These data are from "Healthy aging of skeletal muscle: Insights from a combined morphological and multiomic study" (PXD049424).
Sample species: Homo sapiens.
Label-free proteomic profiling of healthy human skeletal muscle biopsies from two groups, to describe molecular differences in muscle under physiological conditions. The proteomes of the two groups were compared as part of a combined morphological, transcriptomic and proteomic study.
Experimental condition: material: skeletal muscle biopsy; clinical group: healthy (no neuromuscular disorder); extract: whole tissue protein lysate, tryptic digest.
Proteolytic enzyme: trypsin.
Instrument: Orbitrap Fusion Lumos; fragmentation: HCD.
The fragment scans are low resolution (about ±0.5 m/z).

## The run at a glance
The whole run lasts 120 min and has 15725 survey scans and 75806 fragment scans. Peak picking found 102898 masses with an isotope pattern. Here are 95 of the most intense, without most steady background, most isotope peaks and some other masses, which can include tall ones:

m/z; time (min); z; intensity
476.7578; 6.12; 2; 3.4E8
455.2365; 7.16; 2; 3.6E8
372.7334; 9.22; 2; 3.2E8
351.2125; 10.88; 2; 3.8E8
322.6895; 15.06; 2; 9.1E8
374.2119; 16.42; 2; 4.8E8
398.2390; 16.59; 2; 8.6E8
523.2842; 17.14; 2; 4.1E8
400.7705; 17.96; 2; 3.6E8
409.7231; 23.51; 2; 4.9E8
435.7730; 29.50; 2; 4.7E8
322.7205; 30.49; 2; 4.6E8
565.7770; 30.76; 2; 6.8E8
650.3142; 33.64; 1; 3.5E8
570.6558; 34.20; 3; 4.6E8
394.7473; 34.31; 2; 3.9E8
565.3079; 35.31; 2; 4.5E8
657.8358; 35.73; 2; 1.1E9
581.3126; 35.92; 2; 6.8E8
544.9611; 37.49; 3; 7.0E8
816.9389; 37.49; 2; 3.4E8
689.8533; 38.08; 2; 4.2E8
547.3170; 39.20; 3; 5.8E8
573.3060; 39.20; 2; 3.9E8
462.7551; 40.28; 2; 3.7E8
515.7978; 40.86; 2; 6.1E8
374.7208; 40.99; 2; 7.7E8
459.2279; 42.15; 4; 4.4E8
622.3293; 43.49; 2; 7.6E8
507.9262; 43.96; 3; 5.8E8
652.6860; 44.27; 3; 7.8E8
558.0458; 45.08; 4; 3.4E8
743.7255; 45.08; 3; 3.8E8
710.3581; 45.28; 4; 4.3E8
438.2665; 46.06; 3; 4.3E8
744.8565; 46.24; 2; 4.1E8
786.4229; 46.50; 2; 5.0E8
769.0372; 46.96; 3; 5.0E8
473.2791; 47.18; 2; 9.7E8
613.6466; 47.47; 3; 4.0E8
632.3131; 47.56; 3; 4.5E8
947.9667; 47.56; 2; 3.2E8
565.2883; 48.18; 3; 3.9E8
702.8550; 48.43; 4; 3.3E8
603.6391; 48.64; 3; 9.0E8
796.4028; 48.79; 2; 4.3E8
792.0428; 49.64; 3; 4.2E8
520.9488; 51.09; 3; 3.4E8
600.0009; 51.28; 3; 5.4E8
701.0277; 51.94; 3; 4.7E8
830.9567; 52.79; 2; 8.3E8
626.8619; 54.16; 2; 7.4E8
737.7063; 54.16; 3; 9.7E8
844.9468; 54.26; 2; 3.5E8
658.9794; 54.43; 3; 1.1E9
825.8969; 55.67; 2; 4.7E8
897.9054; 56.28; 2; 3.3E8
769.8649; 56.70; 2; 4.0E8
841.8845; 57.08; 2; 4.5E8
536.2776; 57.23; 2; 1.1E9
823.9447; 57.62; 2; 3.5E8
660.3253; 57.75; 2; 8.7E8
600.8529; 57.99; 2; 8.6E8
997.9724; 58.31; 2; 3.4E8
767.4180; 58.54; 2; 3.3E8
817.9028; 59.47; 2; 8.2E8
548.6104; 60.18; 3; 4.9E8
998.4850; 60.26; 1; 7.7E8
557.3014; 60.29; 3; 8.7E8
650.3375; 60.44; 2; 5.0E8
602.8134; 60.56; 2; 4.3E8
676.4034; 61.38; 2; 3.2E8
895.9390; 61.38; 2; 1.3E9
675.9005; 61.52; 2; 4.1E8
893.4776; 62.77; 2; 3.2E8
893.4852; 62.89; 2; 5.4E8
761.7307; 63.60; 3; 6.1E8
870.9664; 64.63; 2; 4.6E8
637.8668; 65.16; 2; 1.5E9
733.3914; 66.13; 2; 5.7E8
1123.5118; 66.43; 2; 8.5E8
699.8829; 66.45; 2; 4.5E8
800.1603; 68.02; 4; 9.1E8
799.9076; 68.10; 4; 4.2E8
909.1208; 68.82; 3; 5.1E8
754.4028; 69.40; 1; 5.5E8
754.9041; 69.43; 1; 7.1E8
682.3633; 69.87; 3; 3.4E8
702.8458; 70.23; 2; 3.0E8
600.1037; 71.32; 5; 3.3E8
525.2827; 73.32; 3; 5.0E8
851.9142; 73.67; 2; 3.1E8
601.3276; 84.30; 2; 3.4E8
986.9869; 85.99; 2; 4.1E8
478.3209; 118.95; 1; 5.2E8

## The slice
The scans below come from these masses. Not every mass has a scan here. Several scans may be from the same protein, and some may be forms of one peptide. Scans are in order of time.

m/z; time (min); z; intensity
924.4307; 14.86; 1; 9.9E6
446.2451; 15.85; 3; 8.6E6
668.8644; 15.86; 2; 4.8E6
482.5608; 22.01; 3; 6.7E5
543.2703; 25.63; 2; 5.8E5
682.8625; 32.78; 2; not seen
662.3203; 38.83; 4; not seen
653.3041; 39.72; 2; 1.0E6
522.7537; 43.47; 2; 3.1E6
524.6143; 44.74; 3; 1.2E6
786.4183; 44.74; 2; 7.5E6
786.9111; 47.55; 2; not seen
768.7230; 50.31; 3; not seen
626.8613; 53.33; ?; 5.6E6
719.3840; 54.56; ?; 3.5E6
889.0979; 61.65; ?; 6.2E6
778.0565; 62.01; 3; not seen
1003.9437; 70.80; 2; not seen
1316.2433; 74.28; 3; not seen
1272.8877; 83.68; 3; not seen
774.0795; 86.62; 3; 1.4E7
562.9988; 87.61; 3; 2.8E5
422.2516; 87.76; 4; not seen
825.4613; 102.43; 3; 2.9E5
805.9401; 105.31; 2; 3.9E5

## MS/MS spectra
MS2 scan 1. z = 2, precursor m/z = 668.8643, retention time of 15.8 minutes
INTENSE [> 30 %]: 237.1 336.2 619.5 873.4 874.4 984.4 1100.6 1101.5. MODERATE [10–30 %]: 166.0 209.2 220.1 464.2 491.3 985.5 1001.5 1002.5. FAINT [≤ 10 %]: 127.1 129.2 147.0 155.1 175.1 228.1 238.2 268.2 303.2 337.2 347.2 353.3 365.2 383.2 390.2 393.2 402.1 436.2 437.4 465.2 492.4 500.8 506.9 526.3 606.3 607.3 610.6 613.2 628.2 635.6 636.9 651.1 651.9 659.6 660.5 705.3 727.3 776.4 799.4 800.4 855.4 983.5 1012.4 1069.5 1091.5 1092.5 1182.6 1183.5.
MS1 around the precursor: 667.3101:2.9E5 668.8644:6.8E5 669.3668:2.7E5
Matches: {"VHVQPAVDTSGVK": "99%"}
Source protein: Filamin-C (FLNC, Q14315)
Identified fragments: 147.0 [y1 +K] | 303.2 [y3 +GV] | 390.2 [y4 +S] | 491.3 [y5 +T] | 606.3 [y6 +D] | 705.3 [y7 +V] | 353.3 [y7 2+] | 776.4 [y8 +A] | 873.4 [y9 +P] | 1001.5 [y10 +Q] | 1100.6 [y11 +V] | 619.5 [y12 2+ +H] | 237.1 [b2 +VH] | 336.2 [b3 +V] | 464.2 [b4 +Q] | 1091.5 [b11] | 129.2 [y1-H2O] | 228.1 [y2-H2O] | 855.4 [y9-H2O] | 983.5 [y10-H2O] | 984.4 [y10-NH3] | 220.1 [b2-NH3] | 209.2 [a2] | 436.2 [a4] | 465.2 [b4 iso1] | 492.4 [y5 iso1] | 607.3 [y6 iso1] | 874.4 [y9 iso1] | 985.5 [y10-NH3 iso1] | 1002.5 [y10 iso1] | 1092.5 [b11 iso1] | 1101.5 [y11 iso1]

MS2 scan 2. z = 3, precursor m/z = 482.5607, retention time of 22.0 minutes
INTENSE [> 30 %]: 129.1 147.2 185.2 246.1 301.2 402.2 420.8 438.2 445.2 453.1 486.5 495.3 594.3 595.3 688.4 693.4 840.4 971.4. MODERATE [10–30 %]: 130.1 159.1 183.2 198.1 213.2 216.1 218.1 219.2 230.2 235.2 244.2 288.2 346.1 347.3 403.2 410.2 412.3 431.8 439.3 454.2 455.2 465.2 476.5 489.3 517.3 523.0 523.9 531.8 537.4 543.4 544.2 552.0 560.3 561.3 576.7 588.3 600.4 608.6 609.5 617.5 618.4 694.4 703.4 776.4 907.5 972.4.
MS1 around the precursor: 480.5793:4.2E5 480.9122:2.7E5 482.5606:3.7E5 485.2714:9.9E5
Matches: {"AGTNMMM[Oxidation]VGVHGPK": "95%"}
Source protein: Filamin-C (FLNC, Q14315)
Identified fragments: 147.2 [y1 +K] | 244.2 [y2 +P] | 301.2 [y3 +G] | 438.2 [y4 +H] | 537.4 [y5 +V] | 594.3 [y6 +G] | 693.4 [y7 +V] | 347.3 [y7 2+] | 840.4 [y8 +M[Oxidation]] | 420.8 [y8 2+] | 971.4 [y9 +M] | 486.5 [y9 2+] | 552.0 [y10 2+ +M] | 230.2 [b3 +AGT] | 129.1 [b2 or y1-H2O] | 439.3 [y4 iso1] | 595.3 [y6 iso1] | 694.4 [y7 iso1] | 972.4 [y9 iso1]

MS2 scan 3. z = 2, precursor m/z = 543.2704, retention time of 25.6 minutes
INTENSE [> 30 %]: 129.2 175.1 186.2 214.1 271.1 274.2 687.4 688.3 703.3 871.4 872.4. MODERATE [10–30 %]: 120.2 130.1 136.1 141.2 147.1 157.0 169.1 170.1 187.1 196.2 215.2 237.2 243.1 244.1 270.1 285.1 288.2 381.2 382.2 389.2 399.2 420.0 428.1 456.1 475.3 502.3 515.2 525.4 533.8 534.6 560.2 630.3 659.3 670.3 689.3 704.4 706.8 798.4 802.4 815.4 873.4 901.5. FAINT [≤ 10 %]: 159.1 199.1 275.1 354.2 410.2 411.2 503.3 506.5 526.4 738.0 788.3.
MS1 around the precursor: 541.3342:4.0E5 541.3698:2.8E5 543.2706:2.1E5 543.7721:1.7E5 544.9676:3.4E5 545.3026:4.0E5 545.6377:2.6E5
Matches: {"[Formyl]-GAGGQGQLDVR": "85%"}
Source protein: Filamin-C (FLNC, Q14315)
Identified fragments: 175.1 [y1 +R] | 274.2 [y2 +V] | 389.2 [y3 +D] | 502.3 [y4 +L] | 630.3 [y5 +Q] | 687.4 [y6 +G] | 815.4 [y7 +Q] | 872.4 [y8 +G] | 157.0 [b2 +[Formyl]-GA] | 214.1 [b3 +G] | 271.1 [b4 +G] | 399.2 [b5 +Q] | 670.3 [y6-NH3] | 798.4 [y7-NH3] | 381.2 [b5-H2O] | 129.2 [a2] | 186.2 [a3] | 243.1 [a4] | 503.3 [y4 iso1] | 688.3 [y6 iso1] | 873.4 [y8 iso1]

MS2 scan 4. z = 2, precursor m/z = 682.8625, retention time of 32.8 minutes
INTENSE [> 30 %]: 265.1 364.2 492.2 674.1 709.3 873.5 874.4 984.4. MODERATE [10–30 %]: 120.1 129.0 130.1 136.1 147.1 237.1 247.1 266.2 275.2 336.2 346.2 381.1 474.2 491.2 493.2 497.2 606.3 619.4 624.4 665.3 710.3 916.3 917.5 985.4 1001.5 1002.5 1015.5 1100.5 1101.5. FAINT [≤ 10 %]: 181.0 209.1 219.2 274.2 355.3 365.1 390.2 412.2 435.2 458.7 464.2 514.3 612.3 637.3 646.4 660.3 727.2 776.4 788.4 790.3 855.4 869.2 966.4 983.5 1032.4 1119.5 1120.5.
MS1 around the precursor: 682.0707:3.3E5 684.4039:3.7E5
Against scan 1, the neutral mass is about 28.00 Da heavier. Recurring here: that scan's y4, y5, y6, y8, y9, y10, y11 and y12 2+. Moved by the same mass: that scan's b2 to 265.1, b3 to 364.2, b4 to 492.2, b11 to 1119.5.
Matches: {"[Formyl]-VHVQPAVDTSGVK": "85%"}
Source protein: Filamin-C (FLNC, Q14315)
Identified fragments: 147.1 [y1 +K] | 390.2 [y4 +SGV] | 491.2 [y5 +T] | 606.3 [y6 +D] | 776.4 [y8 +AV] | 873.5 [y9 +P] | 1001.5 [y10 +Q] | 1100.5 [y11 +V] | 619.4 [y12 2+ +H] | 265.1 [b2 +[Formyl]-VH] | 364.2 [b3 +V] | 492.2 [b4 +Q] | 660.3 [b6 +PA] | 1119.5 [b11] | 129.0 [y1-H2O] | 855.4 [y9-H2O] | 983.5 [y10-H2O] | 984.4 [y10-NH3] | 247.1 [b2-H2O] | 346.2 [b3-H2O] | 237.1 [a2] | 336.2 [a3] | 464.2 [a4] | 474.2 [b4-H2O or y5-NH3] | 674.1 [p-H2O 2+] | 365.1 [b3 iso1] | 493.2 [b4 iso1] | 985.4 [y10-NH3 iso1] | 1002.5 [y10 iso1]

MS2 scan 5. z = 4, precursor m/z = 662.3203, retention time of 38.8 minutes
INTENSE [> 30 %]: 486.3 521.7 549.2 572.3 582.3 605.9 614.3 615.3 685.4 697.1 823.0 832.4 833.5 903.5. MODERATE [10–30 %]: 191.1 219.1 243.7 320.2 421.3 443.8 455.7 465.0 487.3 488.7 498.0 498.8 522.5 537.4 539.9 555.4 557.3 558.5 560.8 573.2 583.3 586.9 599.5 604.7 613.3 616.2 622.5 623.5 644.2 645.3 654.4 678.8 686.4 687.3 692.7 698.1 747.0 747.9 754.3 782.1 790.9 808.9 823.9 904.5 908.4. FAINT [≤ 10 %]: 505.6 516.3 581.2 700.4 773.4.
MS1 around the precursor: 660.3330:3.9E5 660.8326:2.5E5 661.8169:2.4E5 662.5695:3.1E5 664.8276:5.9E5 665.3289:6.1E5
Matches: {"C[Trioxidation]TYRPAM[Oxidation]EGPHTVHVAFAGAPITR": "50%", "C[Trioxidation]TYRPAMEGP[Oxidation]HTVHVAFAGAPITR": "25%", "C[Trioxidation]TYRP[Oxidation]AMEGPHTVHVAFAGAPITR": "10%"}
Too few site-determining ions to place the modification firmly.
Source protein: Filamin-C (FLNC, Q14315)
Identified fragments under the best match: 486.3 [y4] | 557.3 [y5 +A] | 614.3 [y6 +G] | 685.4 [y7 +A] | 832.4 [y8 +F] | 903.5 [y9 +A] | 572.3 [b4] | 754.3 [b13 2+] | 823.0 [b14 2+ +H] | 549.2 [b14 3+] | 605.9 [b16 3+ +VA] | 487.3 [y4 iso1] | 573.2 [b4 iso1] | 615.3 [y6 iso1] | 686.4 [y7 iso1] | 833.5 [y8 iso1] | 904.5 [y9 iso1]

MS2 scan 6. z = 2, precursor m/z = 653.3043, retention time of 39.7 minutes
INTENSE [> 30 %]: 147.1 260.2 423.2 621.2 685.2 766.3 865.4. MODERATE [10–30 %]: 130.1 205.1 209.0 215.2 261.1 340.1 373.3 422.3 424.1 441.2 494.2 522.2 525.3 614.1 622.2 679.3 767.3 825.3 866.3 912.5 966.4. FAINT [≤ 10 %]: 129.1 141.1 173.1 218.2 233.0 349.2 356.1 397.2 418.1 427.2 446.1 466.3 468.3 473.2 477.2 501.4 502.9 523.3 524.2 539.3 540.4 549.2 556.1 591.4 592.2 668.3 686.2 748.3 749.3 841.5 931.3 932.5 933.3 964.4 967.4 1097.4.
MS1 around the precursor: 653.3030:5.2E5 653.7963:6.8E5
Matches: {"APSGNEEPC[Trioxidation]LLK": "90%"}
Source protein: Filamin-C (FLNC, Q14315)
Identified fragments: 147.1 [y1 +K] | 260.2 [y2 +L] | 373.3 [y3 +L] | 524.2 [y4 +C[Trioxidation]] | 621.2 [y5 +P] | 427.2 [b5] | 556.1 [b6 +E] | 685.2 [b7 +E] | 933.3 [b9 +PC[Trioxidation]] | 129.1 [y1-H2O] | 130.1 [y1-NH3] | 539.3 [b6-NH3] | 668.3 [b7-NH3] | 141.1 [a2] | 622.2 [y5 iso1] | 686.2 [b7 iso1]

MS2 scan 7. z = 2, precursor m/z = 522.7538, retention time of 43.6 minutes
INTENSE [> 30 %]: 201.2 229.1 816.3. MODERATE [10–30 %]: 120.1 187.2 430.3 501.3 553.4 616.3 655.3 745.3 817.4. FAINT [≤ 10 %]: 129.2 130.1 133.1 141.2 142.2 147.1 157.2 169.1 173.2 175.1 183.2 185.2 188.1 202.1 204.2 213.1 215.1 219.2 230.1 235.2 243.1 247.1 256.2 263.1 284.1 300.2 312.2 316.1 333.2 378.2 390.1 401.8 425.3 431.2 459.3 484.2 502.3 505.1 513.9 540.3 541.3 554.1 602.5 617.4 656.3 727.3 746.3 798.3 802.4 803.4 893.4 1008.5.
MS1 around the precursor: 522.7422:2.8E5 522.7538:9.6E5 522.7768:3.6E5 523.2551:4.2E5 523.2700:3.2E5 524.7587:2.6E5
Matches: {"DLAEDAPWK": "99%"}
Source protein: Filamin-C (FLNC, Q14315) (or a close relative)
Identified fragments: 147.1 [y1 +K] | 333.2 [y2 +W] | 430.3 [y3 +P] | 501.3 [y4 +A] | 616.3 [y5 +D] | 745.3 [y6 +E] | 816.3 [y7 +A] | 229.1 [b2 +DL] | 300.2 [b3 +A] | 129.2 [y1-H2O] | 316.1 [y2-NH3] | 484.2 [y4-NH3] | 727.3 [y6-H2O] | 798.3 [y7-H2O] | 201.2 [a2] | 431.2 [y3 iso1] | 502.3 [y4 iso1] | 617.4 [y5 iso1] | 746.3 [y6 iso1] | 817.4 [y7 iso1]

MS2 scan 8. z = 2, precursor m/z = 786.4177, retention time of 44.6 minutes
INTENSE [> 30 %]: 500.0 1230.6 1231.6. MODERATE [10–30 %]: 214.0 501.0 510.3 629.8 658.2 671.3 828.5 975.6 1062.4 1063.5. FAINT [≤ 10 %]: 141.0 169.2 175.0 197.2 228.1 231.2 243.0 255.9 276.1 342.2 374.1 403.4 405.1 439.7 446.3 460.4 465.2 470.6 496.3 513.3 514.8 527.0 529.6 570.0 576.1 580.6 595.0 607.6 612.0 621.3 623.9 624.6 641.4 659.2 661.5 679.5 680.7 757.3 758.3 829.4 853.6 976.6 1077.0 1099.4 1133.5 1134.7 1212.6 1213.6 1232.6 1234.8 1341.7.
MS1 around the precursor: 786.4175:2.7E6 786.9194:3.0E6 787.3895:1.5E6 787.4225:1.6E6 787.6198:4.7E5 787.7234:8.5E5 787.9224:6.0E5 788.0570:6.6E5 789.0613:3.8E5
Matches: {"VNQPASFAVQLNGAR": "99%"}
Source protein: Filamin-C (FLNC, Q14315)
Identified fragments: 175.0 [y1 +R] | 658.2 [y6] | 757.3 [y7 +V] | 828.5 [y8 +A] | 975.6 [y9 +F] | 1062.4 [y10 +S] | 1133.5 [y11 +A] | 1230.6 [y12 +P] | 214.0 [b2 +VN] | 342.2 [b3 +Q] | 510.3 [b5 +PA] | 228.1 [y2-H2O] | 513.3 [y5-NH3] | 641.4 [y6-NH3] | 1212.6 [y12-H2O] | 1341.7 [y13-NH3] | 197.2 [b2-NH3] | 671.3 [y13-H2O 2+ or y13-NH3 2+] | 659.2 [y6 iso1] | 758.3 [y7 iso1] | 829.4 [y8 iso1] | 976.6 [y9 iso1] | 1063.5 [y10 iso1] | 1134.7 [y11 iso1] | 1231.6 [y12 iso1]

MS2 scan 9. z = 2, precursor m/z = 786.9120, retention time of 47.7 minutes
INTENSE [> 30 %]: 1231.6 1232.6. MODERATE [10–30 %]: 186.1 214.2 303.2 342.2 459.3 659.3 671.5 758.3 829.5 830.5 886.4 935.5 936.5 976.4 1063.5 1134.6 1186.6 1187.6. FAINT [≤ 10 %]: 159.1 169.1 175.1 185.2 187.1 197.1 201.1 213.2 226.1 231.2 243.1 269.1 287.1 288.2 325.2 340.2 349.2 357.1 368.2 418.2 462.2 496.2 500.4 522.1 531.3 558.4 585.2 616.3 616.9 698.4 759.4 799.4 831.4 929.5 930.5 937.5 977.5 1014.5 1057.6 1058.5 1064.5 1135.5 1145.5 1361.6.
Compared with scan 8, the neutral mass is about 0.99 Da heavier. Shared peaks include that scan's b2, b3 and y1.
Matches: {"VNQPASFAVQLN[Deamidated]GAR": "90%"}
Source protein: Filamin-C (FLNC, Q14315)
Identified fragments: 175.1 [y1 +R] | 303.2 [y3 +GA] | 418.2 [y4 +N[Deamidated]] | 531.3 [y5 +L] | 659.3 [y6 +Q] | 758.3 [y7 +V] | 829.5 [y8 +A] | 976.4 [y9 +F] | 1063.5 [y10 +S] | 1134.6 [y11 +A] | 1231.6 [y12 +P] | 616.3 [y12 2+] | 214.2 [b2 +VN] | 342.2 [b3 +Q] | 671.5 [y13-H2O 2+] | 197.1 [b2-NH3] | 325.2 [b3-NH3] | 186.1 [a2] | 886.4 [a9] | 1014.5 [a10] | 759.4 [y7 iso1] | 977.5 [y9 iso1] | 1064.5 [y10 iso1] | 1135.5 [y11 iso1] | 1232.6 [y12 iso1]

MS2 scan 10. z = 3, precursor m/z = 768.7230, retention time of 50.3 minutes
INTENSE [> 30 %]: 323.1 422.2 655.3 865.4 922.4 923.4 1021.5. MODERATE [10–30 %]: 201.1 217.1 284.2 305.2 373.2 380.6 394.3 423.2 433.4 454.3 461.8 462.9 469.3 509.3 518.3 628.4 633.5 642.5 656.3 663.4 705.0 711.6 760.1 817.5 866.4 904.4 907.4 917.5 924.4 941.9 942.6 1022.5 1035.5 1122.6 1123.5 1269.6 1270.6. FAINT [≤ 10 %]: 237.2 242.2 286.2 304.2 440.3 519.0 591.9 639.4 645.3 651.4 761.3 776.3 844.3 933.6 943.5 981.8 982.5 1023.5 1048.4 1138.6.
Matches: {"GQHVPGSPFQFTVGPLGEGGAHK": "99%"}
Source protein: Filamin-C (FLNC, Q14315) (or a close relative)
Identified fragments: 284.2 [y2 +HK] | 469.3 [y5 +GGA] | 655.3 [y7 +GE] | 865.4 [y9 +PL] | 433.4 [y9 2+] | 922.4 [y10 +G] | 461.8 [y10 2+] | 1021.5 [y11 +V] | 1122.6 [y12 +T] | 1269.6 [y13 +F] | 941.9 [y19 2+] | 323.1 [b3 +GQH] | 422.2 [b4 +V] | 663.4 [b7 +PGS] | 380.6 [b8 2+ +P] | 907.4 [b9 +F] | 454.3 [b9 2+] | 1035.5 [b10 +Q] | 518.3 [b10 2+] | 591.9 [b11 2+ +F] | 642.5 [b12 2+ +T] | 305.2 [b3-H2O] | 645.3 [b7-H2O] | 633.5 [b12-H2O 2+] | 760.1 [b15-H2O 2+] | 394.3 [y4-H2O or a4] | 423.2 [b4 iso1] | 656.3 [y7 iso1] | 866.4 [y9 iso1] | 923.4 [y10 iso1] | 1022.5 [y11 iso1] | 1123.5 [y12 iso1] | 1270.6 [y13 iso1]

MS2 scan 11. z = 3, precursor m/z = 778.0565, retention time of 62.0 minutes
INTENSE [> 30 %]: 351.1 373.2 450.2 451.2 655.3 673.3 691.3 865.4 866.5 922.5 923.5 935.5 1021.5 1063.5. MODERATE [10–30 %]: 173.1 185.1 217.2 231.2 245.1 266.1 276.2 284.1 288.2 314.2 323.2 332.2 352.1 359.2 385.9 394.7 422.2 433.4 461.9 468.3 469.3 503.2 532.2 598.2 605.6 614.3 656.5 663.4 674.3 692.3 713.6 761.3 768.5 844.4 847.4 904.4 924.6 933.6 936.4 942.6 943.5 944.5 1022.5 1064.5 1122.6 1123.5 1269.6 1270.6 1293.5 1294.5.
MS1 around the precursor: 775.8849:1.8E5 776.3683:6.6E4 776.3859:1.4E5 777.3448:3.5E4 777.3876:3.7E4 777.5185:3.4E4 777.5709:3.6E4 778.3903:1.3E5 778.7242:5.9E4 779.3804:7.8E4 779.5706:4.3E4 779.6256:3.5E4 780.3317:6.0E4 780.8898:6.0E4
Matches: unidentified

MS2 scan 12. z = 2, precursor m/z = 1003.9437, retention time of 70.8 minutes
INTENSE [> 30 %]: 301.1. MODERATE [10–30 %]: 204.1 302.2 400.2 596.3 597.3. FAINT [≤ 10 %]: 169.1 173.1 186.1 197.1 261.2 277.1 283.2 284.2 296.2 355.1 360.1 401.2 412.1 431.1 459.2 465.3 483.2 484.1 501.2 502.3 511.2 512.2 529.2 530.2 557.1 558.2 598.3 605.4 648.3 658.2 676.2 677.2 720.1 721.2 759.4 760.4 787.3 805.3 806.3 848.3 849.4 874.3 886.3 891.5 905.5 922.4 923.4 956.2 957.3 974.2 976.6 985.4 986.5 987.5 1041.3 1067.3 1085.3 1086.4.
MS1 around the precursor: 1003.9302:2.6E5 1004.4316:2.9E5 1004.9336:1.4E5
Matches: {"EAGDGVFEC[Trioxidation]EYYPVVPGK": "90%"}
Source protein: Filamin-C (FLNC, Q14315)
Identified fragments: 204.1 [y2 +GK] | 301.1 [y3 +P] | 400.2 [y4 +V] | 596.3 [y6 +PV] | 759.4 [y7 +Y] | 922.4 [y8 +Y] | 529.2 [b6] | 676.2 [b7 +F] | 805.3 [b8 +E] | 956.2 [b9 +C[Trioxidation]] | 1085.3 [b10 +E] | 186.1 [y2-H2O] | 283.2 [y3-H2O] | 905.5 [y8-NH3] | 355.1 [b4-H2O] | 412.1 [b5-H2O] | 511.2 [b6-H2O] | 658.2 [b7-H2O] | 787.3 [b8-H2O] | 1067.3 [b10-H2O] | 173.1 [a2] | 501.2 [a6] | 648.3 [a7] | 401.2 [y4 iso1] | 530.2 [b6 iso1] | 597.3 [y6 iso1] | 1086.4 [b10 iso1]

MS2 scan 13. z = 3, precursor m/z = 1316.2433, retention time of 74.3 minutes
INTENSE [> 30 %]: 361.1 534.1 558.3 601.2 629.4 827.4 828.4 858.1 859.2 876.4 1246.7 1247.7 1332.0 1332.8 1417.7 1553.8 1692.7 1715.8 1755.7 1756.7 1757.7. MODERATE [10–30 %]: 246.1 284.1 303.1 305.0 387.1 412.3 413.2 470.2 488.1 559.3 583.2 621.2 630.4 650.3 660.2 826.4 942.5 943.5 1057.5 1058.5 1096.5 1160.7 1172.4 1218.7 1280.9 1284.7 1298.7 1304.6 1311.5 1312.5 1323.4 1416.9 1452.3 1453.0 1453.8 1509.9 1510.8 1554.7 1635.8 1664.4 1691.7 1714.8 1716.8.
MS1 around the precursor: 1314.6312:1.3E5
Matches: none found

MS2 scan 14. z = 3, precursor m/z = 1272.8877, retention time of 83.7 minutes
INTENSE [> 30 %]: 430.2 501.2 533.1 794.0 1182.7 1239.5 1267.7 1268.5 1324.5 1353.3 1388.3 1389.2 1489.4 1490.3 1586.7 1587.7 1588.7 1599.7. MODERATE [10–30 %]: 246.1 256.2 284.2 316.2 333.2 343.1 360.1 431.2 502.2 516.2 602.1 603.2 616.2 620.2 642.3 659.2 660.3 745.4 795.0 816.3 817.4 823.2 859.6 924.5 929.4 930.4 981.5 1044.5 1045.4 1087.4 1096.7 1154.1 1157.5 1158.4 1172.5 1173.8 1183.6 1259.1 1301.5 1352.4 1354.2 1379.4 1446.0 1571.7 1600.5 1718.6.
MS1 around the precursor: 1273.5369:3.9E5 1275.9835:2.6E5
Compared with scan 7, this peptide measures about 2772.15 Da heavier. Recurring here: scan 7's y2, y3, y4, y5, y6 and y7.
Matches: {"[Acetyl]-MMNNSGYSDAGLGLGDETDEMPSTEKDLAEDAPWK": "90%"}
Source protein: Filamin-C (FLNC, Q14315)
Identified fragments: 333.2 [y2 +WK] | 430.2 [y3 +P] | 501.2 [y4 +A] | 616.2 [y5 +D] | 745.4 [y6 +E] | 816.3 [y7 +A] | 929.4 [y8 +L] | 1044.5 [y9 +D] | 1172.5 [y10 +K] | 1301.5 [y11 +E] | 1586.7 [y14 +PST] | 794.0 [y14 2+] | 859.6 [y15 2+ +M] | 981.5 [y17 2+ +DE] | 1096.7 [y19 2+ +ET] | 1154.1 [y20 2+ +D] | 1182.7 [y21 2+ +G] | 1239.5 [y22 2+ +L] | 1267.7 [y23 2+ +G] | 1324.5 [y24 2+ +L] | 1352.4 [y25 2+ +G] | 1388.3 [y26 2+ +A] | 1446.0 [y27 2+ +D] | 1489.4 [y28 2+ +S] | 1599.7 [y30 2+ +GY] | 533.1 [b4] | 620.2 [b5 +S] | 316.2 [y2-NH3] | 516.2 [b4-NH3] | 602.1 [b5-H2O] | 603.2 [b5-NH3] | 659.2 [b6-H2O] | 823.2 [b7-NH3] | 642.3 [b12 2+ or y11-H2O 2+] | 431.2 [y3 iso1] | 502.2 [y4 iso1] | 1045.4 [y9 iso1] | 1587.7 [y14 iso1]

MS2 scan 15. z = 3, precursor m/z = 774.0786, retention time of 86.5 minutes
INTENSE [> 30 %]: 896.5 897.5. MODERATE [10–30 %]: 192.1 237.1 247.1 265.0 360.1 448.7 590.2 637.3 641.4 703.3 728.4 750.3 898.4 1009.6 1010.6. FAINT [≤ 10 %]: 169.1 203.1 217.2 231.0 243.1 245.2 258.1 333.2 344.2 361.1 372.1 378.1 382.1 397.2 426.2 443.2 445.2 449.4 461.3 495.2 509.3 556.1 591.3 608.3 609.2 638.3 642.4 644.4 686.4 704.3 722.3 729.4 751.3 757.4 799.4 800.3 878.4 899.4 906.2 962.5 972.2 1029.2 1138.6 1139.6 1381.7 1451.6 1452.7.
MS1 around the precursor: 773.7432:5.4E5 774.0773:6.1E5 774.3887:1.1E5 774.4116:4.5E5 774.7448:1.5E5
Matches: {"YTIMVLFANQEIPASPFHIK isolated at M+1": "50%", "YTIMVLFAN[Deamidated]QEIPASPFHIK": "20%", "YTIMVLFANQ[Deamidated]EIPASPFHIK": "15%"}
Source protein: Filamin-C (FLNC, Q14315)
Identified fragments under the best match: 397.2 [y3 +HIK] | 641.4 [y5 +PF] | 728.4 [y6 +S] | 799.4 [y7 +A] | 896.5 [y8 +P] | 448.7 [y8 2+] | 1009.6 [y9 +I] | 1138.6 [y10 +E] | 1451.6 [y13 +ANQ] | 800.3 [y14 2+ +F] | 906.2 [y16 2+ +VL] | 265.0 [b2 +YT] | 378.1 [b3 +I] | 509.3 [b4 +M] | 608.3 [b5 +V] | 878.4 [y8-H2O] | 247.1 [b2-H2O] | 360.1 [b3-H2O] | 590.2 [b5-H2O] | 237.1 [a2] | 703.3 [b6-H2O or b12-H2O 2+] | 361.1 [b3-H2O iso1] | 642.4 [y5 iso1] | 729.4 [y6 iso1] | 897.5 [y8 iso1] | 1010.6 [y9 iso1] | 1139.6 [y10 iso1] | 1452.7 [y13 iso1]

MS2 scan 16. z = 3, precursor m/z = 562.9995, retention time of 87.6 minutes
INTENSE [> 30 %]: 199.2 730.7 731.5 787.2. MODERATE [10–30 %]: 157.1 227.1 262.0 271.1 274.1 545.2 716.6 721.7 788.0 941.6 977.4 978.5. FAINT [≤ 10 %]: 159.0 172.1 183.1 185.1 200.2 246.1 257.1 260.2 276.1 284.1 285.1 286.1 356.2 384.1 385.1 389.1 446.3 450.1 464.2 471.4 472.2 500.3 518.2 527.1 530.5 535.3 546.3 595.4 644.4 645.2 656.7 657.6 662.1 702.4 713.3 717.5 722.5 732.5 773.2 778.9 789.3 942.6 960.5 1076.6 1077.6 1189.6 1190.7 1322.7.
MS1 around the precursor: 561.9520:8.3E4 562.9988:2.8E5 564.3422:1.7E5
Matches: no reliable match

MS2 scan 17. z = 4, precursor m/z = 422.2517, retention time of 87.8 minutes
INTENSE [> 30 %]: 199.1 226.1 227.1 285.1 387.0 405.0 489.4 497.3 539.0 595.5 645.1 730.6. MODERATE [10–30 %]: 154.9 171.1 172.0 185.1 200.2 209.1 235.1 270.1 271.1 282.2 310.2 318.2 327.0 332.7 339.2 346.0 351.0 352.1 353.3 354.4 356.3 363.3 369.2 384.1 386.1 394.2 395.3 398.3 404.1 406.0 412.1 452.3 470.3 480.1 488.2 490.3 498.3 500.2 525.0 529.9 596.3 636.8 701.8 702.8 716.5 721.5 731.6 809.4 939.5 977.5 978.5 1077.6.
Matches: {"RIKPIVWPSLPDHK": "75%"}
Source protein: Interleukin-7 receptor subunit alpha (IL7R, P16871), if the peptide is right
Identified fragments: 645.1 [y11 2+] | 270.1 [b2 +RI] | 398.3 [b3 +K] | 1077.6 [b9] | 701.8 [b12 2+ +LPD]

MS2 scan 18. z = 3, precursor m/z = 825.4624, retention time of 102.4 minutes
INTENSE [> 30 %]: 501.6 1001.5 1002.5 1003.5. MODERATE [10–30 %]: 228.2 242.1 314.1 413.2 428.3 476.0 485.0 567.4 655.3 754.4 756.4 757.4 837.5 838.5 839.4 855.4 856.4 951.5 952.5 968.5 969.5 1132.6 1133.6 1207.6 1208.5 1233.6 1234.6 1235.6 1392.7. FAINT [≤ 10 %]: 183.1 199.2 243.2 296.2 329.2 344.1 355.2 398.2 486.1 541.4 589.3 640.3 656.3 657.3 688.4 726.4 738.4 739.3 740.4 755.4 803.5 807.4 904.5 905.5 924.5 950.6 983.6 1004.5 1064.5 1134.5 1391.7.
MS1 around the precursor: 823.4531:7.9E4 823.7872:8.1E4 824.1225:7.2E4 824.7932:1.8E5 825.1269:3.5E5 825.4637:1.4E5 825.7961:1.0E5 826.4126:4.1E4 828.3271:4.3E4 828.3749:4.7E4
Matches: {"VLQASREAPAQRWVGVVGPQGLR": "90%"}
Source protein: Protein FAM178B (FAM178B, Q8IXR5)
Identified fragments: 413.2 [y8 2+] | 485.0 [y13 3+] | 655.3 [b6] | 855.4 [b8 +EA] | 428.3 [b8 2+] | 1001.5 [b19 2+] | 838.5 [b8-NH3] | 567.4 [b11-H2O 2+] | 738.4 [b13-H2O 2+] | 839.4 [b8-NH3 iso1] | 856.4 [b8 iso1]

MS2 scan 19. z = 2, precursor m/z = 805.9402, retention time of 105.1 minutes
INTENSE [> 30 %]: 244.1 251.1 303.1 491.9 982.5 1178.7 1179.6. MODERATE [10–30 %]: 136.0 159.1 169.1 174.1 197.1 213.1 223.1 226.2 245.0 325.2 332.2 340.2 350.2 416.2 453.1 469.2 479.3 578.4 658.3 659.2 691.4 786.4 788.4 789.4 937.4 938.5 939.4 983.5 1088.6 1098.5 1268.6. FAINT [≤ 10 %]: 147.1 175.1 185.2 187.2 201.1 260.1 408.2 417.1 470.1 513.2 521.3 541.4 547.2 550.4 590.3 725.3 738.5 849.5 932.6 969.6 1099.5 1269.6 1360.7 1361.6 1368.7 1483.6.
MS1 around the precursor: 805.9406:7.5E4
Matches: {"HLVEVLYDEVAVPK": "99%"}
Source protein: Filamin-C (FLNC, Q14315)
Identified fragments: 147.1 [y1 +K] | 244.1 [y2 +P] | 513.2 [y5 +VAV] | 1360.7 [y12] | 251.1 [b2 +HL] | 350.2 [b3 +V] | 479.3 [b4 +E] | 578.4 [b5 +V] | 691.4 [b6 +L] | 969.6 [b8 +YD] | 1098.5 [b9 +E] | 1268.6 [b11 +VA] | 226.2 [y2-H2O] | 325.2 [y3-H2O] | 332.2 [b3-H2O] | 590.3 [b10-H2O 2+] | 223.1 [a2] | 550.4 [a5] | 136.0 [imm(Y)] | 1099.5 [b9 iso1] | 1269.6 [b11 iso1] | 1361.6 [y12 iso1]

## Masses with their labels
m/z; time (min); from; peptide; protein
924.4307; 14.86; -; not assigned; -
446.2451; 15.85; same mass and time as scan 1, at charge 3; VHVQPAVDTSGVK; FLNC
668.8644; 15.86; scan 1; VHVQPAVDTSGVK; FLNC
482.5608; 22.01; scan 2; AGTNMMM[Oxidation]VGVHGPK; FLNC
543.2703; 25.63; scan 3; [Formyl]-GAGGQGQLDVR; FLNC
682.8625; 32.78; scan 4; [Formyl]-VHVQPAVDTSGVK; FLNC
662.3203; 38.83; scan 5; C[Trioxidation]TYRPAM[Oxidation]EGPHTVHVAFAGAPITR (site uncertain); FLNC
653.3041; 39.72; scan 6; APSGNEEPC[Trioxidation]LLK; FLNC
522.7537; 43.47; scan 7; DLAEDAPWK; FLNC (or a close relative)
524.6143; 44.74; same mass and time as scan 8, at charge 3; VNQPASFAVQLNGAR; FLNC
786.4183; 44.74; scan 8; VNQPASFAVQLNGAR; FLNC
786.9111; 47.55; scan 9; VNQPASFAVQLN[Deamidated]GAR; FLNC
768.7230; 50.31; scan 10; GQHVPGSPFQFTVGPLGEGGAHK; FLNC (or a close relative)
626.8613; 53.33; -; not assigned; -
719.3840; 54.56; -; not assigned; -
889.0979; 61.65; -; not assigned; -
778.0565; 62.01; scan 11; not assigned; -
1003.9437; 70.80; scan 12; EAGDGVFEC[Trioxidation]EYYPVVPGK; FLNC
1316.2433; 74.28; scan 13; not assigned; -
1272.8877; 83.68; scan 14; [Acetyl]-MMNNSGYSDAGLGLGDETDEMPSTEKDLAEDAPWK; FLNC
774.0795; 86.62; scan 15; YTIMVLFANQEIPASPFHIK isolated at M+1 (modification uncertain); FLNC
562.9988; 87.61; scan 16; not assigned; -
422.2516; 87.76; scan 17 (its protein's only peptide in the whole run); RIKPIVWPSLPDHK (uncertain); IL7R, if the peptide is right (rests on one peptide)
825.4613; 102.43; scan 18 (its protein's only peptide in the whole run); VLQASREAPAQRWVGVVGPQGLR; FAM178B (rests on one peptide)
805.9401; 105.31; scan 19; HLVEVLYDEVAVPK; FLNC

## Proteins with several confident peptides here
- Scans 1, 2, 3, 4, 5, 6, 7, 8, 9, 10, 12, 14, 15 and 19: 12 peptides of Filamin-C (FLNC, Q14315). These scans cover residues 1-35, 438-461, 527-544, 841-860, 992-1002, 1242-1254, 1324-1337, 1983-1994, 2294-2316, 2423-2437 and 2663-2676 of its 2725 residues. 2 of the peptides could also come from a close relative.